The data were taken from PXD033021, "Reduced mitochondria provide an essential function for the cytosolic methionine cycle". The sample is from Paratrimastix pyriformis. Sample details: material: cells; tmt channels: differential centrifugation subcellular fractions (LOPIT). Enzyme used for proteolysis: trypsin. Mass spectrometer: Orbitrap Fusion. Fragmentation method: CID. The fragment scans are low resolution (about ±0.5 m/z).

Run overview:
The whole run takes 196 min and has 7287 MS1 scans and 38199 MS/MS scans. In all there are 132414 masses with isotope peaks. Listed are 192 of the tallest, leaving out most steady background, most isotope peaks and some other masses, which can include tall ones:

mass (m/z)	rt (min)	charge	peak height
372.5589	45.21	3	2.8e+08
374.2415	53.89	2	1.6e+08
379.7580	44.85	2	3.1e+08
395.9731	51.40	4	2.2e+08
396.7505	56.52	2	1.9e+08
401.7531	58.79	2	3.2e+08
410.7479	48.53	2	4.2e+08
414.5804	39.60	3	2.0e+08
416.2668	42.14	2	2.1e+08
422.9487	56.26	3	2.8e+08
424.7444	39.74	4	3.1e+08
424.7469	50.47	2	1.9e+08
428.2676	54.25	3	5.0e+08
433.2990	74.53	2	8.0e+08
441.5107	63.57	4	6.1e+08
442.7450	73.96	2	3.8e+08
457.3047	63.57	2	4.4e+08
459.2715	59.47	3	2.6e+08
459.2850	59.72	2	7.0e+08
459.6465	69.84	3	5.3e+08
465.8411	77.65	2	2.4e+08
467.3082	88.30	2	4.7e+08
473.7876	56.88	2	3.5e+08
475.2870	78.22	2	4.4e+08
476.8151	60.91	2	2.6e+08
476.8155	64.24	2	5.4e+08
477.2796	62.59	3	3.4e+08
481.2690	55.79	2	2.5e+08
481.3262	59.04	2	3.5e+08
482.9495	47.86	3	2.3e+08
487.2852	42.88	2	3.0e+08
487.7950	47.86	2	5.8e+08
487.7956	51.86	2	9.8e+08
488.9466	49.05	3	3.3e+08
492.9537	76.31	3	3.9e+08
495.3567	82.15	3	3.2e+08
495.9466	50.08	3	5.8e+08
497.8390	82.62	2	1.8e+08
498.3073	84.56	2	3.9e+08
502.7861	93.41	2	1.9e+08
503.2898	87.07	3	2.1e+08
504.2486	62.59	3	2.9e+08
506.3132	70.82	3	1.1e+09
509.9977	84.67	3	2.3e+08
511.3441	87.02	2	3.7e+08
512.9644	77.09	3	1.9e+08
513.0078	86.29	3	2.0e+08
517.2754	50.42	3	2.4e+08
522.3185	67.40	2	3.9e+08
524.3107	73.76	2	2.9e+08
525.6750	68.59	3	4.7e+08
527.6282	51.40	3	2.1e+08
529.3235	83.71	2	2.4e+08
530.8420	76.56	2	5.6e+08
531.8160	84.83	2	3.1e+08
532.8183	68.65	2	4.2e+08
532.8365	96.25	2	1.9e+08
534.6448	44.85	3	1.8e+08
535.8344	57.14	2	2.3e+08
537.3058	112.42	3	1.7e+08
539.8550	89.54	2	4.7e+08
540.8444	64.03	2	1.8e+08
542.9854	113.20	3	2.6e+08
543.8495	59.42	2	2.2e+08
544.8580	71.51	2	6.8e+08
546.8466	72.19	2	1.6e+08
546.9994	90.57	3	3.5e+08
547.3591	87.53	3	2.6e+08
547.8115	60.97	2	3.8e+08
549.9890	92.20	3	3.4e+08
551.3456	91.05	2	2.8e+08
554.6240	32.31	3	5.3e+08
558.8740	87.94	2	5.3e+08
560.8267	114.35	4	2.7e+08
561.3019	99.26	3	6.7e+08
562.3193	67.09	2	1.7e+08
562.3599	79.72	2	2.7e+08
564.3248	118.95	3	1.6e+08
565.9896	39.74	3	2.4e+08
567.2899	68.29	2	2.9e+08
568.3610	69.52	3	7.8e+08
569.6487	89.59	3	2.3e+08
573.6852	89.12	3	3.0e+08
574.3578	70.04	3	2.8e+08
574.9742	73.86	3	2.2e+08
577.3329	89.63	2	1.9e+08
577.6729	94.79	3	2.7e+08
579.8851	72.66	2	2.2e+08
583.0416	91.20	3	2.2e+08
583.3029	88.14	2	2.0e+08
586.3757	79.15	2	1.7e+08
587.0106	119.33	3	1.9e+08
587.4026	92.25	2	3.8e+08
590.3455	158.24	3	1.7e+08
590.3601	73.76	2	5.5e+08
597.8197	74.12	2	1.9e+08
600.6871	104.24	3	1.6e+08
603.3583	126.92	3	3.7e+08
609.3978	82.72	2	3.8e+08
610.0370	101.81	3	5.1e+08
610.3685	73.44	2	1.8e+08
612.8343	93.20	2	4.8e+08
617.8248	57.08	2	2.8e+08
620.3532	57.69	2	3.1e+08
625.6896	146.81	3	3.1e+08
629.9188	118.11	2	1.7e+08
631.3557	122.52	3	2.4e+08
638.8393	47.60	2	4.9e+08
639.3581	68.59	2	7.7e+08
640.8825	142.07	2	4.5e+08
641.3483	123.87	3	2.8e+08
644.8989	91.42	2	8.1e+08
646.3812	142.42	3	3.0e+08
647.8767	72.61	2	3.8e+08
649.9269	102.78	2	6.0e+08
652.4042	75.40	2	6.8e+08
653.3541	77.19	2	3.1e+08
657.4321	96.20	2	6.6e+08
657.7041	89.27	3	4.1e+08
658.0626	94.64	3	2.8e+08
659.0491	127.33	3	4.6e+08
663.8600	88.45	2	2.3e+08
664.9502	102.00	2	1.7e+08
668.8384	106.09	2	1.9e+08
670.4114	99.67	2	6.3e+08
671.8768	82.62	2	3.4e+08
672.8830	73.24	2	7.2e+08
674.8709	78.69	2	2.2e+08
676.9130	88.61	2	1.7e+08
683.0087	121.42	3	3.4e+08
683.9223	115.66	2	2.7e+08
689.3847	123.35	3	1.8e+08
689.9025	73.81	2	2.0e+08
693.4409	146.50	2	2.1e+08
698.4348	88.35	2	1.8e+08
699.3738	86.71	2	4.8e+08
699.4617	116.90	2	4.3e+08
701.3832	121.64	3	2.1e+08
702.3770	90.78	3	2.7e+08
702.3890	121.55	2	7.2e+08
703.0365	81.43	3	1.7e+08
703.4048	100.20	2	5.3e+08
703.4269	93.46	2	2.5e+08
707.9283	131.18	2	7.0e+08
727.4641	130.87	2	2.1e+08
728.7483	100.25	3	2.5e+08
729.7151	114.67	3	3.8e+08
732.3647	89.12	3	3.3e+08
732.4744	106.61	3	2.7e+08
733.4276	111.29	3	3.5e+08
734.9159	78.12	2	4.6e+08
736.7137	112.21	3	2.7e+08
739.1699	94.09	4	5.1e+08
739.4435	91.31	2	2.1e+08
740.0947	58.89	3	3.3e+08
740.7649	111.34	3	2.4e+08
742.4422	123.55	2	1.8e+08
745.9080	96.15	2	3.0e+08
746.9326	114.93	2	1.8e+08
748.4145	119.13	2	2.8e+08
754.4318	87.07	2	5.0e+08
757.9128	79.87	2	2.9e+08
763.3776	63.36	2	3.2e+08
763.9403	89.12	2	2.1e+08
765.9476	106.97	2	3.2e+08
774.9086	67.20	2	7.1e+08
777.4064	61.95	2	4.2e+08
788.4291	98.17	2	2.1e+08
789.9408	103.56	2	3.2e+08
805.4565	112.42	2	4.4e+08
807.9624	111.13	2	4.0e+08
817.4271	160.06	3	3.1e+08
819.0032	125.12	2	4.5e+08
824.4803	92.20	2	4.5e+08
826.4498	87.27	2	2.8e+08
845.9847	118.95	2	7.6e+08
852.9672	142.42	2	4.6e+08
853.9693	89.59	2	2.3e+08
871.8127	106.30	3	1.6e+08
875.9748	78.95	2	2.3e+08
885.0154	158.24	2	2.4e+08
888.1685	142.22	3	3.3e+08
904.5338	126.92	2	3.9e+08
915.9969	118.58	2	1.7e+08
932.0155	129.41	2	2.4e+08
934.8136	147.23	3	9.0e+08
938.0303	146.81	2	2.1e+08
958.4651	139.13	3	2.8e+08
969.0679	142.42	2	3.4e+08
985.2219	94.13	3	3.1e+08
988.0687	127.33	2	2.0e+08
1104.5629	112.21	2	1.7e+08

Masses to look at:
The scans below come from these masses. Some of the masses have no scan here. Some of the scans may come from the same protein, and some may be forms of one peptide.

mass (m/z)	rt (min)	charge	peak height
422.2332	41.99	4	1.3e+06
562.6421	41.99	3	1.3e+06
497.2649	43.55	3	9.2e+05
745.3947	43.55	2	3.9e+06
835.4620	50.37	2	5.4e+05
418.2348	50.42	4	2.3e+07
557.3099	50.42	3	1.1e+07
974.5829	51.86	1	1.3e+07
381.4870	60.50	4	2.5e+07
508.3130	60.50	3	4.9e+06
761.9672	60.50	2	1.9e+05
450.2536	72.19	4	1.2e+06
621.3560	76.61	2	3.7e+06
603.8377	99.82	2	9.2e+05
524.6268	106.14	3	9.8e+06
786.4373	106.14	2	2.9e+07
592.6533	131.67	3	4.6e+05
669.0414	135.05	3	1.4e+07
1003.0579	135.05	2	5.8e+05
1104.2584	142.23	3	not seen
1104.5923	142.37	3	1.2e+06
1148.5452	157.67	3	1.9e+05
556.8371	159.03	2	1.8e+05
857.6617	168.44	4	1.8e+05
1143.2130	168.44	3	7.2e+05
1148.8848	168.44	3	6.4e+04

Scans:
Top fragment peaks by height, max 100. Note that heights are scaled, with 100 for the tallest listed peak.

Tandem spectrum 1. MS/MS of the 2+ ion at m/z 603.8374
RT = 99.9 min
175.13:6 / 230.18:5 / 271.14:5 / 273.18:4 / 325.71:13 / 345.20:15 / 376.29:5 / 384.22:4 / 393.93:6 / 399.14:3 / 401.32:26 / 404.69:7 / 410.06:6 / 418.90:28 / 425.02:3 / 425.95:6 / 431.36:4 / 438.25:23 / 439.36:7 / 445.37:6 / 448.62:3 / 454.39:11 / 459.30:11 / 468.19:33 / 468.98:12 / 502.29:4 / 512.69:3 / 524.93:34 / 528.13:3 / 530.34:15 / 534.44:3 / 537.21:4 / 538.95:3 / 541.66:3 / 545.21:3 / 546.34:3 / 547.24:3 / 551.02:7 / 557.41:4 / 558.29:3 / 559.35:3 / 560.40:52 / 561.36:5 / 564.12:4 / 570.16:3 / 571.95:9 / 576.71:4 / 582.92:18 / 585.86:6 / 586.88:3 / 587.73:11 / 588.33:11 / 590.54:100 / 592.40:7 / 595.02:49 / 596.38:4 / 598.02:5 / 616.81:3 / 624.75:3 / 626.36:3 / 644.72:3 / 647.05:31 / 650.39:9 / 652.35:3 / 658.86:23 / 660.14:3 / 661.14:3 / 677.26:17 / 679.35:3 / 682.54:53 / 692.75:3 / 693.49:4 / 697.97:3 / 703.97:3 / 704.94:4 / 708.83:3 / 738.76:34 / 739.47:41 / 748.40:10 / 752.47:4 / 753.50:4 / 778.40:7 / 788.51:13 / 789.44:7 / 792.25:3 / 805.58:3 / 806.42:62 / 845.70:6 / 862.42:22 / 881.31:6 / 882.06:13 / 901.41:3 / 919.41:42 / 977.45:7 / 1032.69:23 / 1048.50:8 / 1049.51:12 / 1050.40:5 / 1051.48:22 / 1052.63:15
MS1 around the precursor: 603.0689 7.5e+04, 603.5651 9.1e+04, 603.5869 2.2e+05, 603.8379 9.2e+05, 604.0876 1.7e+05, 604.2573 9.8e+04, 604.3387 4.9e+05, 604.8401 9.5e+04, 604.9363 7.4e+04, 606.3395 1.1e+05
Proposed sequence: [+229.1629]-DNAFELLR
Confidence: 0.99
Lower-ranked matches: none
Peaks accounted for: 175.13 = y1, 401.32 = y3, 748.40 = y6, 862.42 = y7, 345.20 = b1, 459.30 = b2, 806.42 = b5, 919.41 = b6, 1032.69 = b7, 271.14 = y2-17, 788.51 = b5-18, 901.41 = b6-18, 502.29 = a3, 530.34 = y4 or b3, 677.26 = b4 or y5, 595.02 = prec-18^2+

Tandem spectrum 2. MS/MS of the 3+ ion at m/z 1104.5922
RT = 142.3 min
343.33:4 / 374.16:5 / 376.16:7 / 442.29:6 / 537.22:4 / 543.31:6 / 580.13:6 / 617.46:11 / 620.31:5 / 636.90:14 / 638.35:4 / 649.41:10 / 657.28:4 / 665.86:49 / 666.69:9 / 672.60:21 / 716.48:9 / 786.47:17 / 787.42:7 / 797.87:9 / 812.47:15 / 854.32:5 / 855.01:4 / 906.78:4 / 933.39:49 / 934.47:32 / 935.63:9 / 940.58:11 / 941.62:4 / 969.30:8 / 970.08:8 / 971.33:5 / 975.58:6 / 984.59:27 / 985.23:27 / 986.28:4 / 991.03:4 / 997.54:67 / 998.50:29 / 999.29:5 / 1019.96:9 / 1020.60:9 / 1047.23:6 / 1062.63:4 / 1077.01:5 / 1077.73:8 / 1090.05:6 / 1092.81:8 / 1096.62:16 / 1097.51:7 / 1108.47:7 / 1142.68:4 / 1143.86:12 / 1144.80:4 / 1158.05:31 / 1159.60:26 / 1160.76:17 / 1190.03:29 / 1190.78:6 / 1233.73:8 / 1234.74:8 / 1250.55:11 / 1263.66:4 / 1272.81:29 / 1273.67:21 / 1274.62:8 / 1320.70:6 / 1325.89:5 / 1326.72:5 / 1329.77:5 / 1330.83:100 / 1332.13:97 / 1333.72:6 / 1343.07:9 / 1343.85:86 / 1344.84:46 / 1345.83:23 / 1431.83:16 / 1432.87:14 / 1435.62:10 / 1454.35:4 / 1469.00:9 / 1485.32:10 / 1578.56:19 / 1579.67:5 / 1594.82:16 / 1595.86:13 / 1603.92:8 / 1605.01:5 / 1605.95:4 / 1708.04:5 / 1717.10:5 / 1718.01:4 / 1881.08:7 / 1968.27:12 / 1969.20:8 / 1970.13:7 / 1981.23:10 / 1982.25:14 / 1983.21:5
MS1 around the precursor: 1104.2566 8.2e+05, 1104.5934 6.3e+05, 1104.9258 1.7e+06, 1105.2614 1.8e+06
Proposed sequence: [+229.1629]-LVTEN[+0.9840]FPEIAPYIYTPHVGQYC[+57.0215]LK[+229.1629]
Confidence: 0.45
Lower-ranked matches: [+229.1629]-LVTENFPEIAPYIYTPHVGQYC[+57.0215]LK[+229.1629] via the M+1 peak, probability 0.40
A deamidated peptide is hard to tell from a heavier isotope of the unmodified one.
Fragments explained for the leading candidate: 376.16 = y1, 649.41 = y3, 812.47 = y4, 940.58 = y5, 997.54 = y6, 1096.62 = y7, 1233.73 = y8, 617.46 = y8^2+, 1330.83 = y9, 665.86 = y9^2+, 1431.83 = y10, 716.48 = y10^2+, 1594.82 = y11, 797.87 = y11^2+, 1708.04 = y12, 1968.27 = y14, 984.59 = y14^2+, 1019.96 = y15^2+, 1190.03 = y18^2+, 1320.70 = y20^2+, 1435.62 = y22^2+, 1485.32 = y23^2+, 343.33 = b1, 442.29 = b2, 543.31 = b3, 672.60 = b4, 1881.08 = b14, 1982.25 = b15, 1108.47 = b17^2+, 1158.05 = b18^2+, 1250.55 = b20^2+, 1332.13 = b21^2+, 1469.00 = b23^2+, 975.58 = y14-18^2+, 1142.68 = b8-18, 1326.72 = b10-18, 941.62 = y5 M+1, 998.50 = y6 M+1, 1097.51 = y7 M+1, 1234.74 = y8 M+1, 1432.87 = y10 M+1, 1595.86 = y11 M+1, 1969.20 = y14 M+1, 1983.21 = b15 M+1

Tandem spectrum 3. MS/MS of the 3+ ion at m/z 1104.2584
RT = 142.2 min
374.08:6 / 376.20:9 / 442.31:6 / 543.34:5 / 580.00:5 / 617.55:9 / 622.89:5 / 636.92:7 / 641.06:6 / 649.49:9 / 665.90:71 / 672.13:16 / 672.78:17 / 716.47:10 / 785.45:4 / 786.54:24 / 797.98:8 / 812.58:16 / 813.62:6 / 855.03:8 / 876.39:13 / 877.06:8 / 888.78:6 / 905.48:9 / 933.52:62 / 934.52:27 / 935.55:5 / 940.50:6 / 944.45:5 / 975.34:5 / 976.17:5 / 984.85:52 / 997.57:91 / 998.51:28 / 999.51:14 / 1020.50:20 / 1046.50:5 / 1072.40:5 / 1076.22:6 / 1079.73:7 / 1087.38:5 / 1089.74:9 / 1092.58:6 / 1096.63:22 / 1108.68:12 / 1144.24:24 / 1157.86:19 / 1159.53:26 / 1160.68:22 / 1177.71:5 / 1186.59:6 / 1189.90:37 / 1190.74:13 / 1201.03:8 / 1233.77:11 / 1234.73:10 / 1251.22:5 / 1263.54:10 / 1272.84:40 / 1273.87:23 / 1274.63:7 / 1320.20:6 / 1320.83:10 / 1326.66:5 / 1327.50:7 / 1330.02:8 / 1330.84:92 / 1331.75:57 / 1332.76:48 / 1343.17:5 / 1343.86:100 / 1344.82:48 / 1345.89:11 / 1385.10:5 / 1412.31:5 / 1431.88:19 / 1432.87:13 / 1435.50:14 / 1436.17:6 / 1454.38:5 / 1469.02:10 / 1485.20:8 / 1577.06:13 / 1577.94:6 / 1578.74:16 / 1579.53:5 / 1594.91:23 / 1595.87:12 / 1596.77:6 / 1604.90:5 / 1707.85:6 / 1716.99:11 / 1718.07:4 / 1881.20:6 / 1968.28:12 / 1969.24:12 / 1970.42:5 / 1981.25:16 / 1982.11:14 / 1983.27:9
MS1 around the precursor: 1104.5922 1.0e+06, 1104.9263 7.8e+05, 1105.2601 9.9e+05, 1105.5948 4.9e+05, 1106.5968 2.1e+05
Proposed sequence: [+229.1629]-LVTENFPEIAPYIYTPHVGQYC[+57.0215]LK[+229.1629]
Confidence: 0.99
Lower-ranked matches: none
Peaks accounted for: 376.20 = y1, 649.49 = y3, 812.58 = y4, 997.57 = y6, 1096.63 = y7, 1233.77 = y8, 617.55 = y8^2+, 1330.84 = y9, 665.90 = y9^2+, 1431.88 = y10, 716.47 = y10^2+, 1594.91 = y11, 797.98 = y11^2+, 1707.85 = y12, 984.85 = y14^2+, 1020.50 = y15^2+, 1189.90 = y18^2+, 1263.54 = y19^2+, 1320.20 = y20^2+, 1435.50 = y22^2+, 442.31 = b2, 543.34 = b3, 786.54 = b5, 933.52 = b6, 1272.84 = b9, 1343.86 = b10, 1716.99 = b13, 1981.25 = b15, 1157.86 = b18^2+, 1079.73 = y7-17, 813.62 = y4 M+1, 934.52 = b6 M+1, 998.51 = y6 M+1, 1234.73 = y8 M+1, 1273.87 = b9 M+1, 1344.82 = b10 M+1, 1432.87 = y10 M+1, 1595.87 = y11 M+1, 1718.07 = b13 M+1, 1982.11 = b15 M+1

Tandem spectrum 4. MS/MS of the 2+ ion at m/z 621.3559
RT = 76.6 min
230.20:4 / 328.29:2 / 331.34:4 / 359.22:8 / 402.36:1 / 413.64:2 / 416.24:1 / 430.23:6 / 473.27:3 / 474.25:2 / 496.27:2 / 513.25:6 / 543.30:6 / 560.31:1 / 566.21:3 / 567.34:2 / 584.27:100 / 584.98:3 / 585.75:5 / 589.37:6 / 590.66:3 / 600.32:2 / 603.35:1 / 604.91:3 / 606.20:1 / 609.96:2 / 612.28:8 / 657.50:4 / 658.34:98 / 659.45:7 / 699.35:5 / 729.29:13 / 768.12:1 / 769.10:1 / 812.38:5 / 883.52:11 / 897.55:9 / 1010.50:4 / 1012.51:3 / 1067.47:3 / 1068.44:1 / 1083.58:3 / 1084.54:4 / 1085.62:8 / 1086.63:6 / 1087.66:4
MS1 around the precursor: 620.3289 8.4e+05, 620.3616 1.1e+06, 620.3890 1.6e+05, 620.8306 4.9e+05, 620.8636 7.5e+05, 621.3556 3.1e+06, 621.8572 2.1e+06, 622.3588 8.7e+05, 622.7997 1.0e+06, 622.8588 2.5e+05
Proposed sequence: [+229.1629]-EALDAPALGR
Confidence: 0.99
Lower-ranked matches: none
Peaks accounted for: 416.24 = y4, 513.25 = y5, 584.27 = y6, 699.35 = y7, 812.38 = y8, 883.52 = y9, 359.22 = b1, 430.23 = b2, 543.30 = b3, 658.34 = b4, 729.29 = b5, 897.55 = b7, 1010.50 = b8, 1067.47 = b9, 331.34 = a1, 612.28 = prec-18^2+, 659.45 = b4 M+1, 1068.44 = b9 M+1

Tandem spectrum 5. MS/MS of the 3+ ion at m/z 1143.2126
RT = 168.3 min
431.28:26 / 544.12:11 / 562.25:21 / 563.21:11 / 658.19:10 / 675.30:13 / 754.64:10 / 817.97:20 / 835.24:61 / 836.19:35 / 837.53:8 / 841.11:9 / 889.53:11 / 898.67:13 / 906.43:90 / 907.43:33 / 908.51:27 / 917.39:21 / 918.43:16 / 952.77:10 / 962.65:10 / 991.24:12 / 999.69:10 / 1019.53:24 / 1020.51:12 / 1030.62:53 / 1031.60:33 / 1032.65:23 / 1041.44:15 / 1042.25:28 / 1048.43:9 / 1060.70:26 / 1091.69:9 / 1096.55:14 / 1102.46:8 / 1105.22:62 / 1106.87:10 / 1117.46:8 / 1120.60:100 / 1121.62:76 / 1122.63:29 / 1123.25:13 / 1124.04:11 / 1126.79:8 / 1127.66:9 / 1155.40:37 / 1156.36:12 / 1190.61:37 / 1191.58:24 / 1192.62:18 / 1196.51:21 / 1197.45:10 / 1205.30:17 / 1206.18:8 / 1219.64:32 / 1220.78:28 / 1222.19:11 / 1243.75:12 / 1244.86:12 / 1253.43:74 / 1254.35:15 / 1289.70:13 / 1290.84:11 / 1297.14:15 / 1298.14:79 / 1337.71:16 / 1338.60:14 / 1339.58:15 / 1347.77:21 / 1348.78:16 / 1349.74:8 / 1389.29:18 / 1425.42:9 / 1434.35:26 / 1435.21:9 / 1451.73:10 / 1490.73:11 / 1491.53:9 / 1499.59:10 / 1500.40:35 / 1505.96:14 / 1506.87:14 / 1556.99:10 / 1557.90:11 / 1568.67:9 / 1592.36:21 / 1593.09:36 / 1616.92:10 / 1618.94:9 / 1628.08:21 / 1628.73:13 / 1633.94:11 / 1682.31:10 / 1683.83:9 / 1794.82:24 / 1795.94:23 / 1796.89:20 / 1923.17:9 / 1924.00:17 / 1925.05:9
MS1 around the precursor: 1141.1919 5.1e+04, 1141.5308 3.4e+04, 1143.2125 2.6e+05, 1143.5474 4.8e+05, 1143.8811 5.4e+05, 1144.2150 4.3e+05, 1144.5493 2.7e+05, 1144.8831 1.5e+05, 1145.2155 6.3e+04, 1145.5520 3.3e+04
Proposed sequence: [+229.1629]-WQNQMLC[+57.0215]FNDDIQGTGAVTLAC[+57.0215]LMNAAR
Confidence: 0.99
Lower-ranked matches: none
Peaks accounted for: 431.28 = y4, 562.25 = y5, 675.30 = y6, 835.24 = y7, 906.43 = y8, 1019.53 = y9, 1120.60 = y10, 1219.64 = y11, 1347.77 = y13, 1633.94 = y16, 1506.87 = y27^2+, 917.39 = b5, 1030.62 = b6, 1190.61 = b7, 1337.71 = b8, 1451.73 = b9, 1794.82 = b12, 1041.44 = b15^2+, 1105.22 = b17^2+, 1205.30 = b19^2+, 1297.14 = b21^2+, 1102.46 = y10-18, 1060.70 = b16-18^2+, 836.19 = y7 M+1, 907.43 = y8 M+1, 918.43 = b5 M+1, 1020.51 = y9 M+1, 1031.60 = b6 M+1, 1121.62 = y10 M+1, 1191.58 = b7 M+1, 1220.78 = y11 M+1, 1338.60 = b8 M+1, 1348.78 = y13 M+1, 1795.94 = b12 M+1

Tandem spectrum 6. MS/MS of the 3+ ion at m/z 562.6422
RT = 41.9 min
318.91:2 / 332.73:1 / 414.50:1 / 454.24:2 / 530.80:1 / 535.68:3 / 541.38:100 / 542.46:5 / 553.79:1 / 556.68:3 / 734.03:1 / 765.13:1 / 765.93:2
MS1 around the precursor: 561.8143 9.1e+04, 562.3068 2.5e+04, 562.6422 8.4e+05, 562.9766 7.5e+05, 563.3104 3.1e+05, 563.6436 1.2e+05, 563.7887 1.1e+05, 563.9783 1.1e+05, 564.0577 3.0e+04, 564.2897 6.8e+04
Proposed sequence: [+229.1629]-SHPLYM[+15.9949]GLNRPR
Confidence: 0.90
Lower-ranked matches: none
Peaks accounted for: 454.24 = b2, 556.68 = prec-18^3+

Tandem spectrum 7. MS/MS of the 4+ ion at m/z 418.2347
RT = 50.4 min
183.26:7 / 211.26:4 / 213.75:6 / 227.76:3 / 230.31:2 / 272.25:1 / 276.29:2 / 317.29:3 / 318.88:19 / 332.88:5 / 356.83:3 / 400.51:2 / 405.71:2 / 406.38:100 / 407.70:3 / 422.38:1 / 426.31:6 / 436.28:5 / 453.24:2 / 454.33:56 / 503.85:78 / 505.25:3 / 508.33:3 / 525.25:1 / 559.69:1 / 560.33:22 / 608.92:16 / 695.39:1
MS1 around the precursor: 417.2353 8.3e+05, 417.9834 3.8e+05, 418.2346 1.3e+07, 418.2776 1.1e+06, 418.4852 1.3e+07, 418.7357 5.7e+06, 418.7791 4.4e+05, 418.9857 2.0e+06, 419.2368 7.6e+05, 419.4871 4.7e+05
Proposed sequence: [+229.1629]-SHPLYMGLNRPR
Confidence: 0.99
Lower-ranked matches: none
Peaks accounted for: 356.83 = y6^2+, 503.85 = y8^2+, 560.33 = y9^2+, 608.92 = y10^2+, 406.38 = y10^3+, 317.29 = b1, 454.33 = b2, 227.76 = b2^2+, 332.88 = b4^2+, 508.33 = b7^2+, 436.28 = b2-18, 426.31 = a2

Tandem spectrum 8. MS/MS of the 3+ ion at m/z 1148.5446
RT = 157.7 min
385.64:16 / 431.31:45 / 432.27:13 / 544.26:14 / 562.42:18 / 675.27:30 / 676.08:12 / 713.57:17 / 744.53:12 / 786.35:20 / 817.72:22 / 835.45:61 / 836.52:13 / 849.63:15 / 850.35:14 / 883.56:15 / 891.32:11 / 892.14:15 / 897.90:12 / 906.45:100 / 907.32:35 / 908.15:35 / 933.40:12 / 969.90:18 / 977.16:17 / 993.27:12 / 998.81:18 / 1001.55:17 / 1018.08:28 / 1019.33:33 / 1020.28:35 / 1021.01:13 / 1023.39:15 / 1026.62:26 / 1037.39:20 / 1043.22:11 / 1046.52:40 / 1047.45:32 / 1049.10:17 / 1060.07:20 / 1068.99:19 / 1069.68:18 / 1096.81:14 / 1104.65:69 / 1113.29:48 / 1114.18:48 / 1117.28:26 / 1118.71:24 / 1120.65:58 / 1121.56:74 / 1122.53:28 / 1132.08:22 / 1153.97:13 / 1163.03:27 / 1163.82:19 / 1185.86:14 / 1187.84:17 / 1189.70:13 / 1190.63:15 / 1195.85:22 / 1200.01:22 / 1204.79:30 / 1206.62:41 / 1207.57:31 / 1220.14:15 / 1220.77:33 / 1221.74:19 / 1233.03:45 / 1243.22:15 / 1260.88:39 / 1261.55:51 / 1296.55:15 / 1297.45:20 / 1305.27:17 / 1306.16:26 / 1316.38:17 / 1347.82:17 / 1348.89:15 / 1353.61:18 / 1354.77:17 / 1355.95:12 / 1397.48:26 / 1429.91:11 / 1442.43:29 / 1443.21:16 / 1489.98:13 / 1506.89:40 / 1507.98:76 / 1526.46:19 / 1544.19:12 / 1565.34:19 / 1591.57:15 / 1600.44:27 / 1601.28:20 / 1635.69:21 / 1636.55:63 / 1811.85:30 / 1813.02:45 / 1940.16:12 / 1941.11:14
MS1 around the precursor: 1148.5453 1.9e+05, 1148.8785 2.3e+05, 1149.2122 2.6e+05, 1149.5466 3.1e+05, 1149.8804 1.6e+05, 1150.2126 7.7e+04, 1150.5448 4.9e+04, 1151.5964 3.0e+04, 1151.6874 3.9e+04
Relative to scan 5, the neutral mass is about 16.00 Da heavier. Shared peaks include that scan's y4, y5, y6, y7, y8, y10 and y13. Moved by the same mass, divided by the ion's charge: scan 5's b5 to 933.40, b7 to 1206.62, b8 to 1353.61, b15^2+ to 1049.10, b17^2+ to 1113.29.
Proposed sequence: [+229.1629]-WQNQM[+15.9949]LC[+57.0215]FNDDIQGTGAVTLAC[+57.0215]LMNAAR
Confidence: 0.99
Lower-ranked matches: none
Peaks accounted for: 431.31 = y4, 562.42 = y5, 675.27 = y6, 835.45 = y7, 906.45 = y8, 1120.65 = y10, 1347.82 = y13, 817.72 = y16^2+, 786.35 = b4, 933.40 = b5, 1206.62 = b7, 1353.61 = b8, 998.81 = b14^2+, 1049.10 = b15^2+, 1113.29 = b17^2+, 1305.27 = b21^2+, 1001.55 = y9-18, 744.53 = y15-18^2+, 1190.63 = y22-18^2+, 1260.88 = b20-18^2+, 544.26 = b2 or y5-18, 432.27 = y4 M+1, 676.08 = y6 M+1, 836.52 = y7 M+1, 907.32 = y8 M+1, 1207.57 = b7 M+1, 1348.89 = y13 M+1, 1354.77 = b8 M+1

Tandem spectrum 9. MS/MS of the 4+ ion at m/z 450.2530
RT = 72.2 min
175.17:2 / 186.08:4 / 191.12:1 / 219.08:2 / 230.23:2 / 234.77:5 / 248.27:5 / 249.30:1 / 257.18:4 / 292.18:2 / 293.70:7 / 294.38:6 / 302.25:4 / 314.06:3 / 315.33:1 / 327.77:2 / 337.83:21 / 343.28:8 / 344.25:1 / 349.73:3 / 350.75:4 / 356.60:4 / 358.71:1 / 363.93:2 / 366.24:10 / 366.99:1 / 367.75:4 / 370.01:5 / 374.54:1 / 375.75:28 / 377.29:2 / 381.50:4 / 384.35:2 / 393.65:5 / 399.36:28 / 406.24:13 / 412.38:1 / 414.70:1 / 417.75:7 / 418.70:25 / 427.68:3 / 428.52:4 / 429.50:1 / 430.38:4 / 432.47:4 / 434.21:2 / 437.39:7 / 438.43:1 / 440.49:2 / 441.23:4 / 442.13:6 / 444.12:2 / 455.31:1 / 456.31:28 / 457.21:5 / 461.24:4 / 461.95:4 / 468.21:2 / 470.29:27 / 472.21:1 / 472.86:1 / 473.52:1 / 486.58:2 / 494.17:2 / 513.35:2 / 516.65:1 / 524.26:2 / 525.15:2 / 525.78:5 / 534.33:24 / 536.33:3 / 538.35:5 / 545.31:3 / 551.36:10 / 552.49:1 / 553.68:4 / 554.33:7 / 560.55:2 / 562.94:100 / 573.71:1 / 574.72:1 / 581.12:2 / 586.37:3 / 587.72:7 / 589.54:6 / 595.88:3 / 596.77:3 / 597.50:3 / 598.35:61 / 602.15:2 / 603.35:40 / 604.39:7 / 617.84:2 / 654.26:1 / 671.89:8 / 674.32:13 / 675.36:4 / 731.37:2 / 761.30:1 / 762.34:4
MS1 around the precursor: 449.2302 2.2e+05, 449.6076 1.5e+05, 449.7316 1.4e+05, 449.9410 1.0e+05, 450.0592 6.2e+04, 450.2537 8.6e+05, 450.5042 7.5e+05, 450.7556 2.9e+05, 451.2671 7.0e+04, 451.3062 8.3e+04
Proposed sequence: [+229.1629]-LIFAGQQLDDHRR
Confidence: 0.99
Lower-ranked matches: none
Peaks accounted for: 175.17 = y1, 406.24 = y6^2+, 470.29 = y7^2+, 534.33 = y8^2+, 562.94 = y9^2+, 375.75 = y9^3+, 598.35 = y10^2+, 399.36 = y10^3+, 343.28 = b1, 456.31 = b2, 603.35 = b3, 674.32 = b4, 337.83 = b4^2+, 731.37 = b5, 366.24 = b5^2+, 457.21 = b2 M+1, 604.39 = b3 M+1, 675.36 = b4 M+1

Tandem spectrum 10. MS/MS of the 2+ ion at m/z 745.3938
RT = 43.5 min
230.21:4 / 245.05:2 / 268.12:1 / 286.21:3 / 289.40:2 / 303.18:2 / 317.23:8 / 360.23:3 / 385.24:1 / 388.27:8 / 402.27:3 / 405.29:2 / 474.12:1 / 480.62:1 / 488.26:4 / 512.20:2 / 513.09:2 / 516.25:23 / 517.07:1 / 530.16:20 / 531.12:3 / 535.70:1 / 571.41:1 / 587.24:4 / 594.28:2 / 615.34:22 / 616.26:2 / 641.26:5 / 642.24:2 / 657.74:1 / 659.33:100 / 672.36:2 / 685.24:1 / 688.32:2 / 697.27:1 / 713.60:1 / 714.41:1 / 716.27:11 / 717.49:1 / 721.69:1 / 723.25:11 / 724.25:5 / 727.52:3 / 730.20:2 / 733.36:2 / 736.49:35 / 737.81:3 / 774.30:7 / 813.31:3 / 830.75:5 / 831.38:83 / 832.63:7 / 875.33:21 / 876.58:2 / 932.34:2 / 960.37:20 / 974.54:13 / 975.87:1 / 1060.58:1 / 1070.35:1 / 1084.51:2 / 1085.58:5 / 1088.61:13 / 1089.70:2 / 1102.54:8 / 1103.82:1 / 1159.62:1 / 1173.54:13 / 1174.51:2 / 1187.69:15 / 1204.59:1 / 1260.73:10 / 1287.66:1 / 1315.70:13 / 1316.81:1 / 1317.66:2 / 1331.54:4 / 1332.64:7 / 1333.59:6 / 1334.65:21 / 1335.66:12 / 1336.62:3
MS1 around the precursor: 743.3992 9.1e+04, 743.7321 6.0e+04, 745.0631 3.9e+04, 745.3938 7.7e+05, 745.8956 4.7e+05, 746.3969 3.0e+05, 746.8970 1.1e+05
Proposed sequence: [+229.1629]-SAQVTDEQVQR
Confidence: 0.99
Lower-ranked matches: none
Peaks accounted for: 303.18 = y2, 402.27 = y3, 530.16 = y4, 659.33 = y5, 774.30 = y6, 875.33 = y7, 974.54 = y8, 1102.54 = y9, 1173.54 = y10, 317.23 = b1, 388.27 = b2, 516.25 = b3, 615.34 = b4, 716.27 = b5, 831.38 = b6, 960.37 = b7, 1088.61 = b8, 1187.69 = b9, 1315.70 = b10, 286.21 = y2-17, 512.20 = y4-18, 641.26 = y5-18, 1085.58 = y9-17, 813.31 = b6-18, 360.23 = a2, 488.26 = a3, 688.32 = a5, 736.49 = prec-18^2+, 517.07 = b3 M+1, 531.12 = y4 M+1, 616.26 = b4 M+1, 1089.70 = b8 M+1, 1174.51 = y10 M+1, 1316.81 = b10 M+1

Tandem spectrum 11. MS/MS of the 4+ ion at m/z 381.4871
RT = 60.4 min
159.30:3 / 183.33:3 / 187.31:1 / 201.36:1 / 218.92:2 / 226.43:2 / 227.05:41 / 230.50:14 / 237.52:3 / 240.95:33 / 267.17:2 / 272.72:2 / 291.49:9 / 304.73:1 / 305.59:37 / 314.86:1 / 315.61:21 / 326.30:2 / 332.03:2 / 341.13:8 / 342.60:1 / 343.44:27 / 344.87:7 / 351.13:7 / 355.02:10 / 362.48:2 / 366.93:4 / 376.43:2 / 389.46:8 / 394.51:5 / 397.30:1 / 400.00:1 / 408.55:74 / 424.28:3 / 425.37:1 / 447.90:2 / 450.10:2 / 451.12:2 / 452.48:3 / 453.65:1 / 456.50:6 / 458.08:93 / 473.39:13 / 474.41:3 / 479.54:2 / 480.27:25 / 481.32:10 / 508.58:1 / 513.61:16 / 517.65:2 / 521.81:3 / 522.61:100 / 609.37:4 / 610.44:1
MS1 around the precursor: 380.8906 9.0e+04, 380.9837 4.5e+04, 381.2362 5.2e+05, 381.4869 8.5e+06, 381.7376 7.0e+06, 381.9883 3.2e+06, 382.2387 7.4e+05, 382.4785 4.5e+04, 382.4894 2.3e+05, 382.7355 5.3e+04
Proposed sequence: [+229.1629]-LHEVWRPK[+229.1629]
Confidence: 0.99
Lower-ranked matches: none
Peaks accounted for: 376.43 = y1, 473.39 = y2, 408.55 = y4^2+, 458.08 = y5^2+, 522.61 = y6^2+, 343.44 = b1, 480.27 = b2, 240.95 = b2^2+, 609.37 = b3, 355.02 = b4^2+, 513.61 = y6-18^2+, 452.48 = a2, 305.59 = y5^3+ or b3^2+, 159.30 = imm W, 474.41 = y2 M+1, 481.32 = b2 M+1, 610.44 = b3 M+1

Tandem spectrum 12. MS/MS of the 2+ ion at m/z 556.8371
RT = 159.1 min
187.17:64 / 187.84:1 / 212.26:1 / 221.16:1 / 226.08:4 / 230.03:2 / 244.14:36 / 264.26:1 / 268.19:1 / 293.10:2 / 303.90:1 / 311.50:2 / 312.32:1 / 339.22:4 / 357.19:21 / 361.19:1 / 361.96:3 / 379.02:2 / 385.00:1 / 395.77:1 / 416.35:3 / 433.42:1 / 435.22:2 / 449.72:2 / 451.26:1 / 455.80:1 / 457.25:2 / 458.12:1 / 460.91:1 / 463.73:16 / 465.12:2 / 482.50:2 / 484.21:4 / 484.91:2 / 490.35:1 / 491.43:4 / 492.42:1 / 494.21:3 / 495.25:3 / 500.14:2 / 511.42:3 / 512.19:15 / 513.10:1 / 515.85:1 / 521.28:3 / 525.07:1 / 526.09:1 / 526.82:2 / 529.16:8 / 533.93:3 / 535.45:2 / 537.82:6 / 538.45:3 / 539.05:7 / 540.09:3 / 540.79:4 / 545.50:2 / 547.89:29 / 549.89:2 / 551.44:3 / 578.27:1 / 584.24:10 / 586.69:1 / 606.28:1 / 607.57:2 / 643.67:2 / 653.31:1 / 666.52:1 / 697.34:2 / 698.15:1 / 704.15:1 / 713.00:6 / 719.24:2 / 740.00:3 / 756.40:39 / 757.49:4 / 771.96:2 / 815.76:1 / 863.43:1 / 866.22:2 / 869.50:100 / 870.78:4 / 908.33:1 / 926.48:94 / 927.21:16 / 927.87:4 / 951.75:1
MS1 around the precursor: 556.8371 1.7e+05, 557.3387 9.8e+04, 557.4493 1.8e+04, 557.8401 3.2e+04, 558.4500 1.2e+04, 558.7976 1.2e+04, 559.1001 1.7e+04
Proposed sequence: [+229.1629]-WLGGLLGPA
Confidence: 0.99
Lower-ranked matches: none
Peaks accounted for: 187.17 = y2, 244.14 = y3, 357.19 = y4, 584.24 = y7, 416.35 = b1, 529.16 = b2, 756.40 = b5, 869.50 = b6, 926.48 = b7, 226.08 = y3-18, 511.42 = b2-18, 547.89 = prec-18^2+, 757.49 = b5 M+1

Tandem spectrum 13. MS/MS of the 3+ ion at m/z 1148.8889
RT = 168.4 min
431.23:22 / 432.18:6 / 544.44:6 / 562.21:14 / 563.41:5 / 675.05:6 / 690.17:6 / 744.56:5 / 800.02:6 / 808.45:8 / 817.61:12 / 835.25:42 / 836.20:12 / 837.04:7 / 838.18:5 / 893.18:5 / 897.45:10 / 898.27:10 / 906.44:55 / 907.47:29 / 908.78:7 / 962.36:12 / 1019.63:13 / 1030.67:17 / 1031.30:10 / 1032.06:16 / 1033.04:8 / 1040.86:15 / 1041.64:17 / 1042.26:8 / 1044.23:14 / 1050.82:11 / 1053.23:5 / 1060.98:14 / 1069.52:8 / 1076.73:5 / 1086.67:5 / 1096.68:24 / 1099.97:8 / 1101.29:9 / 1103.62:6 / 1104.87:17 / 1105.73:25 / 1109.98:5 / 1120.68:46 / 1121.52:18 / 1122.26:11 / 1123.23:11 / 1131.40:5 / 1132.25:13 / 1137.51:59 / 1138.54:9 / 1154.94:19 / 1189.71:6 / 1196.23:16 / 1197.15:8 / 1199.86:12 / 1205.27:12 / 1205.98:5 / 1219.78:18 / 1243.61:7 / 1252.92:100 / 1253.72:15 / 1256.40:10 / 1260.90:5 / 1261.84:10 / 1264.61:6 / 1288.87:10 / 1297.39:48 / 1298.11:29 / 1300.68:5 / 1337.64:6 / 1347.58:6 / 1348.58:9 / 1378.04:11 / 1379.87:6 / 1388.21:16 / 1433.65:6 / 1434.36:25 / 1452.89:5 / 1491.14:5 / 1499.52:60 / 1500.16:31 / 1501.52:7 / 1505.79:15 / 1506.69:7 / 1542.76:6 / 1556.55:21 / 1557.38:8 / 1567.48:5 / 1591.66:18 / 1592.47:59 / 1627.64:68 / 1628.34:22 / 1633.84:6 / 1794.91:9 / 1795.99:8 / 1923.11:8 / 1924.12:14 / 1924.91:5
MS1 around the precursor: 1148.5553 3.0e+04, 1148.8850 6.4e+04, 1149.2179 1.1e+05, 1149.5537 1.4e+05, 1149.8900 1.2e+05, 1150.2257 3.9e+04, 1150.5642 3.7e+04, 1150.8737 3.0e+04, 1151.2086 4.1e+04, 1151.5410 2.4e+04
Proposed sequence: [+229.1629]-WQNQMLC[+57.0215]FNDDIQGTGAVTLAC[+57.0215]LM[+15.9949]N[+0.9840]AAR
Confidence: 0.35
Lower-ranked matches: [+229.1629]-WQNQM[+15.9949]LC[+57.0215]FNDDIQGTGAVTLAC[+57.0215]LMNAAR via the M+1 peak, probability 0.30; something else, probability 0.35
Fragments explained for the leading candidate: 1137.51 = y10, 1264.61 = y23^2+, 544.44 = b2, 1030.67 = b6, 1337.64 = b8, 1794.91 = b12, 1040.86 = b15^2+, 1069.52 = b16^2+, 1104.87 = b17^2+, 1154.94 = b18^2+, 1205.27 = b19^2+, 1261.84 = b20^2+, 1297.39 = b21^2+, 562.21 = y5-17, 835.25 = y7-17, 906.44 = y8-17, 1347.58 = y13-17, 1633.84 = y16-17, 1032.06 = b15-18^2+, 1196.23 = b19-18^2+, 1252.92 = b20-18^2+, 836.20 = y7-17 M+1, 907.47 = y8-17 M+1, 1138.54 = y10 M+1, 1795.99 = b12 M+1

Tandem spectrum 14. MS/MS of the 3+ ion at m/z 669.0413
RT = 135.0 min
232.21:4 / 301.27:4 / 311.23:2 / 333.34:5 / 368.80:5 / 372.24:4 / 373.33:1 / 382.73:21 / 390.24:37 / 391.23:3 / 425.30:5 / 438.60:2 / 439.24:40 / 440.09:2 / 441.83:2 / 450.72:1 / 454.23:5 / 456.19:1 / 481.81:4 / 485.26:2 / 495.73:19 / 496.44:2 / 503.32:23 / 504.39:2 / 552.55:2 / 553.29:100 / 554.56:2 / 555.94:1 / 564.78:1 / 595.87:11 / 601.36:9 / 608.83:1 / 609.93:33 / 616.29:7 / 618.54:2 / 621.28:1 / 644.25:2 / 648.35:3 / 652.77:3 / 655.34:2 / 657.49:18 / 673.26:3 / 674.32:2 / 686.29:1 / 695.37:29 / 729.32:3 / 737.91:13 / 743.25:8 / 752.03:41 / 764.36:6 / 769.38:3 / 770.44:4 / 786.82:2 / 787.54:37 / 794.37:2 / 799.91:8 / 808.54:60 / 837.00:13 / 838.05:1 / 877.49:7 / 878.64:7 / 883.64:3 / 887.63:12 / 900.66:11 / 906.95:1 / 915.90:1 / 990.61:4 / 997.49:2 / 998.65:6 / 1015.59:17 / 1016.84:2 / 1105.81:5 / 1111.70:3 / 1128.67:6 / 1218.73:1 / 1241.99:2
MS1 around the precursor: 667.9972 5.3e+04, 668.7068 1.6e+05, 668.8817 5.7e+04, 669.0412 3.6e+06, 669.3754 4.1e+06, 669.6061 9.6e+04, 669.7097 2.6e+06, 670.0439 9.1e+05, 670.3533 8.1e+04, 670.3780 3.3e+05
Proposed sequence: [+229.1629]-SHFYLLDINGLLGTGR
Confidence: 0.99
Lower-ranked matches: none
Peaks accounted for: 232.21 = y2, 333.34 = y3, 390.24 = y4, 503.32 = y5, 616.29 = y6, 787.54 = y8, 900.66 = y9, 1015.59 = y10, 1128.67 = y11, 454.23 = b2, 601.36 = b3, 301.27 = b3^2+, 764.36 = b4, 382.73 = b4^2+, 877.49 = b5, 439.24 = b5^2+, 990.61 = b6, 495.73 = b6^2+, 553.29 = b7^2+, 1218.73 = b8, 609.93 = b8^2+, 695.37 = b10^2+, 752.03 = b11^2+, 808.54 = b12^2+, 837.00 = b13^2+, 887.63 = b14^2+, 372.24 = y4-18, 655.34 = y7-18, 770.44 = y8-17, 878.64 = b14-18^2+, 391.23 = y4 M+1, 504.39 = y5 M+1

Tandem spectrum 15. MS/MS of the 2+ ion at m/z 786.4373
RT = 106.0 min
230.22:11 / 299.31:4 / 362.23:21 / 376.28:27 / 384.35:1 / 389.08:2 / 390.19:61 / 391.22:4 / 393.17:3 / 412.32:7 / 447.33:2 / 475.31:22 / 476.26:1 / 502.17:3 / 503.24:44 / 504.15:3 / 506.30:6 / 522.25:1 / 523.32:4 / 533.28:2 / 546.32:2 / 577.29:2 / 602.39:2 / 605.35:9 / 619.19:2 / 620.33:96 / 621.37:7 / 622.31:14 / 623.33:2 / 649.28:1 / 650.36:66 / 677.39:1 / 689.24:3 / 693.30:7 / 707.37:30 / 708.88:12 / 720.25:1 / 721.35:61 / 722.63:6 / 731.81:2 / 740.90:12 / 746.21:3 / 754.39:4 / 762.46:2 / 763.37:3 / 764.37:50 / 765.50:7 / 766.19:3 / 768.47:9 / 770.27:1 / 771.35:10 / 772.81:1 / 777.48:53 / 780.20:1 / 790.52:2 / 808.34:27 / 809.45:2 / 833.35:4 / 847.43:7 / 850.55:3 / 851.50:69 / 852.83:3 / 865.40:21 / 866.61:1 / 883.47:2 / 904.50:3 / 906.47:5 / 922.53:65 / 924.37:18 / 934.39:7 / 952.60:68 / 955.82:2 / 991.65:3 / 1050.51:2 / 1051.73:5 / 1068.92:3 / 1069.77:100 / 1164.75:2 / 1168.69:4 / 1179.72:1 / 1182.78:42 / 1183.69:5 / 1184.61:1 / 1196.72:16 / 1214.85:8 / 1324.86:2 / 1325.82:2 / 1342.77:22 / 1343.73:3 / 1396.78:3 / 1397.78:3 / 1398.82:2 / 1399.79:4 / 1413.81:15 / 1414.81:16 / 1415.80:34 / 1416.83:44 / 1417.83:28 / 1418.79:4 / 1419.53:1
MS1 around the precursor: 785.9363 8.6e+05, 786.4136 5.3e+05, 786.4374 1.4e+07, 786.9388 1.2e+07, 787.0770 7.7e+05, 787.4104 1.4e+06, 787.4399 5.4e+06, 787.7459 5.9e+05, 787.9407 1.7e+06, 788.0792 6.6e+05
Proposed sequence: [+229.1629]-C[+57.0215]IFASGSPFK[+229.1629]
Confidence: 0.99
Lower-ranked matches: none
Peaks accounted for: 376.28 = y1, 523.32 = y2, 620.33 = y3, 707.37 = y4, 764.37 = y5, 851.50 = y6, 922.53 = y7, 1069.77 = y8, 1182.78 = y9, 390.19 = b1, 503.24 = b2, 650.36 = b3, 721.35 = b4, 808.34 = b5, 865.40 = b6, 952.60 = b7, 1196.72 = b9, 506.30 = y2-17, 833.35 = y6-18, 904.50 = y7-18, 790.52 = b5-18, 847.43 = b6-18, 934.39 = b7-18, 362.23 = a1, 475.31 = a2, 622.31 = a3, 693.30 = a4, 1168.69 = a9, 777.48 = prec-18^2+, 391.22 = b1 M+1, 504.15 = b2 M+1, 621.37 = y3 M+1, 765.50 = y5 M+1, 809.45 = b5 M+1, 1183.69 = y9 M+1

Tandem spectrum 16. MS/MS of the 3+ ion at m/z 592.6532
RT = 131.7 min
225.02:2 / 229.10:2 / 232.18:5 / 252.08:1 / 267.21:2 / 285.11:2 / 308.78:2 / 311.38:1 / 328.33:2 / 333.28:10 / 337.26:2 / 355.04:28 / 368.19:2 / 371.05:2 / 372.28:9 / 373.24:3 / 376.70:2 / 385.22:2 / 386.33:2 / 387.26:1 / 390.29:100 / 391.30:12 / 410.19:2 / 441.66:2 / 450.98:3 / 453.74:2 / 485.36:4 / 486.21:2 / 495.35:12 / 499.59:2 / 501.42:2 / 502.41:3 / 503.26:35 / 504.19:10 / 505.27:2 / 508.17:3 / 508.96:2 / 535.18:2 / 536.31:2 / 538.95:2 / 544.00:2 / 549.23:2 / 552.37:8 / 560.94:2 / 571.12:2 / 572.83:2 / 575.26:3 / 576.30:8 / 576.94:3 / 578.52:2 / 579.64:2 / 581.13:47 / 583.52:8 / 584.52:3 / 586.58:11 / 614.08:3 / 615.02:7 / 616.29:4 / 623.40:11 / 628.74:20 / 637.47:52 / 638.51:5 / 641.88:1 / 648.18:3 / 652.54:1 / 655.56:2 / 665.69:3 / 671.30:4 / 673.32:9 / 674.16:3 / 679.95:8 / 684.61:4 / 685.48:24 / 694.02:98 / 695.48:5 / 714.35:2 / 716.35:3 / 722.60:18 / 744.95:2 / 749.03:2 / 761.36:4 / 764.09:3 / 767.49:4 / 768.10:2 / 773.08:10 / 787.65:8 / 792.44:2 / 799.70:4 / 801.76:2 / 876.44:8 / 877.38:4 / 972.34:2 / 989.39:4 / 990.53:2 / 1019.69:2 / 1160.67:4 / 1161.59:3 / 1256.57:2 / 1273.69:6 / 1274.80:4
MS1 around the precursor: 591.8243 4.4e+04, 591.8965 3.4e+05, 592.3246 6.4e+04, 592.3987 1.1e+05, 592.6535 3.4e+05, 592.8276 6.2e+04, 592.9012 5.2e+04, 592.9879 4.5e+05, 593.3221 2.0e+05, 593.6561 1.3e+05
Against scan 14, the neutral mass is about 229.16 Da lighter. Shared peaks include that scan's y2, y3, y4, y5 and y8. Moved by the same mass, divided by the ion's charge: scan 14's b3 to 372.28, b6 to 761.36, b8^2+ to 495.35, b10^2+ to 581.13, b11^2+ to 637.47.
Proposed sequence: SHFYLLDINGLLGTGR
Confidence: 0.99
Lower-ranked matches: none
Peaks accounted for: 232.18 = y2, 333.28 = y3, 390.29 = y4, 503.26 = y5, 673.32 = y7, 787.65 = y8, 450.98 = y9^2+, 372.28 = b3, 761.36 = b6, 876.44 = b7, 495.35 = b8^2+, 552.37 = b9^2+, 1160.67 = b10, 581.13 = b10^2+, 1273.69 = b11, 637.47 = b11^2+, 694.02 = b12^2+, 722.60 = b13^2+, 773.08 = b14^2+, 801.76 = b15^2+, 485.36 = y5-18, 628.74 = b11-18^2+ or b11-17^2+, 391.30 = y4 M+1, 504.19 = y5 M+1, 674.16 = y7 M+1, 877.38 = b7 M+1, 1161.59 = b10 M+1, 1274.80 = b11 M+1

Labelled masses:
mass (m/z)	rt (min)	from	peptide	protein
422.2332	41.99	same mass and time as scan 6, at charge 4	[+229.1629]-SHPLYM[+15.9949]GLNRPR	Malic enzyme (A0ABQ8UD51)
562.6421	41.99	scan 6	[+229.1629]-SHPLYM[+15.9949]GLNRPR	Malic enzyme (A0ABQ8UD51)
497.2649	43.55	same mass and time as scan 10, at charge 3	[+229.1629]-SAQVTDEQVQR	Malic enzyme (A0ABQ8UD51)
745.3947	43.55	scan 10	[+229.1629]-SAQVTDEQVQR	Malic enzyme (A0ABQ8UD51)
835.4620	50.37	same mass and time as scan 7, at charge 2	[+229.1629]-SHPLYMGLNRPR	Malic enzyme (A0ABQ8UD51)
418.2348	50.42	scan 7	[+229.1629]-SHPLYMGLNRPR	Malic enzyme (A0ABQ8UD51)
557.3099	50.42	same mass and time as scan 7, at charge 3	[+229.1629]-SHPLYMGLNRPR	Malic enzyme (A0ABQ8UD51)
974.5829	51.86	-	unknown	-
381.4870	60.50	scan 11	[+229.1629]-LHEVWRPK[+229.1629]	Malic enzyme (A0ABQ8UD51)
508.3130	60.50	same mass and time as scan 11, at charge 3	[+229.1629]-LHEVWRPK[+229.1629]	Malic enzyme (A0ABQ8UD51)
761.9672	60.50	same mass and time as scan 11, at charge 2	[+229.1629]-LHEVWRPK[+229.1629]	Malic enzyme (A0ABQ8UD51)
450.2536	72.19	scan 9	[+229.1629]-LIFAGQQLDDHRR	von Willebrand factor type A domain (A0ABQ8USR7)
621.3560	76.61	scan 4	[+229.1629]-EALDAPALGR	von Willebrand factor type A domain (A0ABQ8USR7)
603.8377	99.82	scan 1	[+229.1629]-DNAFELLR	Malic enzyme (A0ABQ8UD51)
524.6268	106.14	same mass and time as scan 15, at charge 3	[+229.1629]-C[+57.0215]IFASGSPFK[+229.1629]	Malic enzyme (A0ABQ8UD51)
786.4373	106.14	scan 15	[+229.1629]-C[+57.0215]IFASGSPFK[+229.1629]	Malic enzyme (A0ABQ8UD51)
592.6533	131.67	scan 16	SHFYLLDINGLLGTGR	Malic enzyme (A0ABQ8UD51)
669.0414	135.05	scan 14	[+229.1629]-SHFYLLDINGLLGTGR	Malic enzyme (A0ABQ8UD51)
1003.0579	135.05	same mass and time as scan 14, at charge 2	[+229.1629]-SHFYLLDINGLLGTGR	Malic enzyme (A0ABQ8UD51)
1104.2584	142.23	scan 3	[+229.1629]-LVTENFPEIAPYIYTPHVGQYC[+57.0215]LK[+229.1629]	Malic enzyme (A0ABQ8UD51)
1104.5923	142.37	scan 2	[+229.1629]-LVTEN[+0.9840]FPEIAPYIYTPHVGQYC[+57.0215]LK[+229.1629] (uncertain)	Malic enzyme (A0ABQ8UD51)
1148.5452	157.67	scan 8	[+229.1629]-WQNQM[+15.9949]LC[+57.0215]FNDDIQGTGAVTLAC[+57.0215]LMNAAR	Malic enzyme (A0ABQ8UD51)
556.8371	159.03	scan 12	[+229.1629]-WLGGLLGPA	von Willebrand factor type A domain (A0ABQ8USR7)
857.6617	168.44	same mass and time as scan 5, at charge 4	[+229.1629]-WQNQMLC[+57.0215]FNDDIQGTGAVTLAC[+57.0215]LMNAAR	Malic enzyme (A0ABQ8UD51)
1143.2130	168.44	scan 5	[+229.1629]-WQNQMLC[+57.0215]FNDDIQGTGAVTLAC[+57.0215]LMNAAR	Malic enzyme (A0ABQ8UD51)
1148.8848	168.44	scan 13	[+229.1629]-WQNQMLC[+57.0215]FNDDIQGTGAVTLAC[+57.0215]LM[+15.9949]N[+0.9840]AAR (only a guess)	Malic enzyme (A0ABQ8UD51), if the peptide is right

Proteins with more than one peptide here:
- Scans 1, 2, 3, 5, 6, 7, 8, 10, 11, 14, 15 and 16: 8 peptides of Malic enzyme (PAPYR_8487, A0ABQ8UD51). These scans cover residues 21-52, 136-147, 181-188, 190-217, 262-277, 362-371 and 419-429 of its 487 residues. Scan 13 may belong here too.
- Scans 4, 9 and 12: 3 peptides of von Willebrand factor type A domain (PAPYR_1358, A0ABQ8USR7). These scans cover residues 420-429, 720-732 and 925-933 of its 952 residues.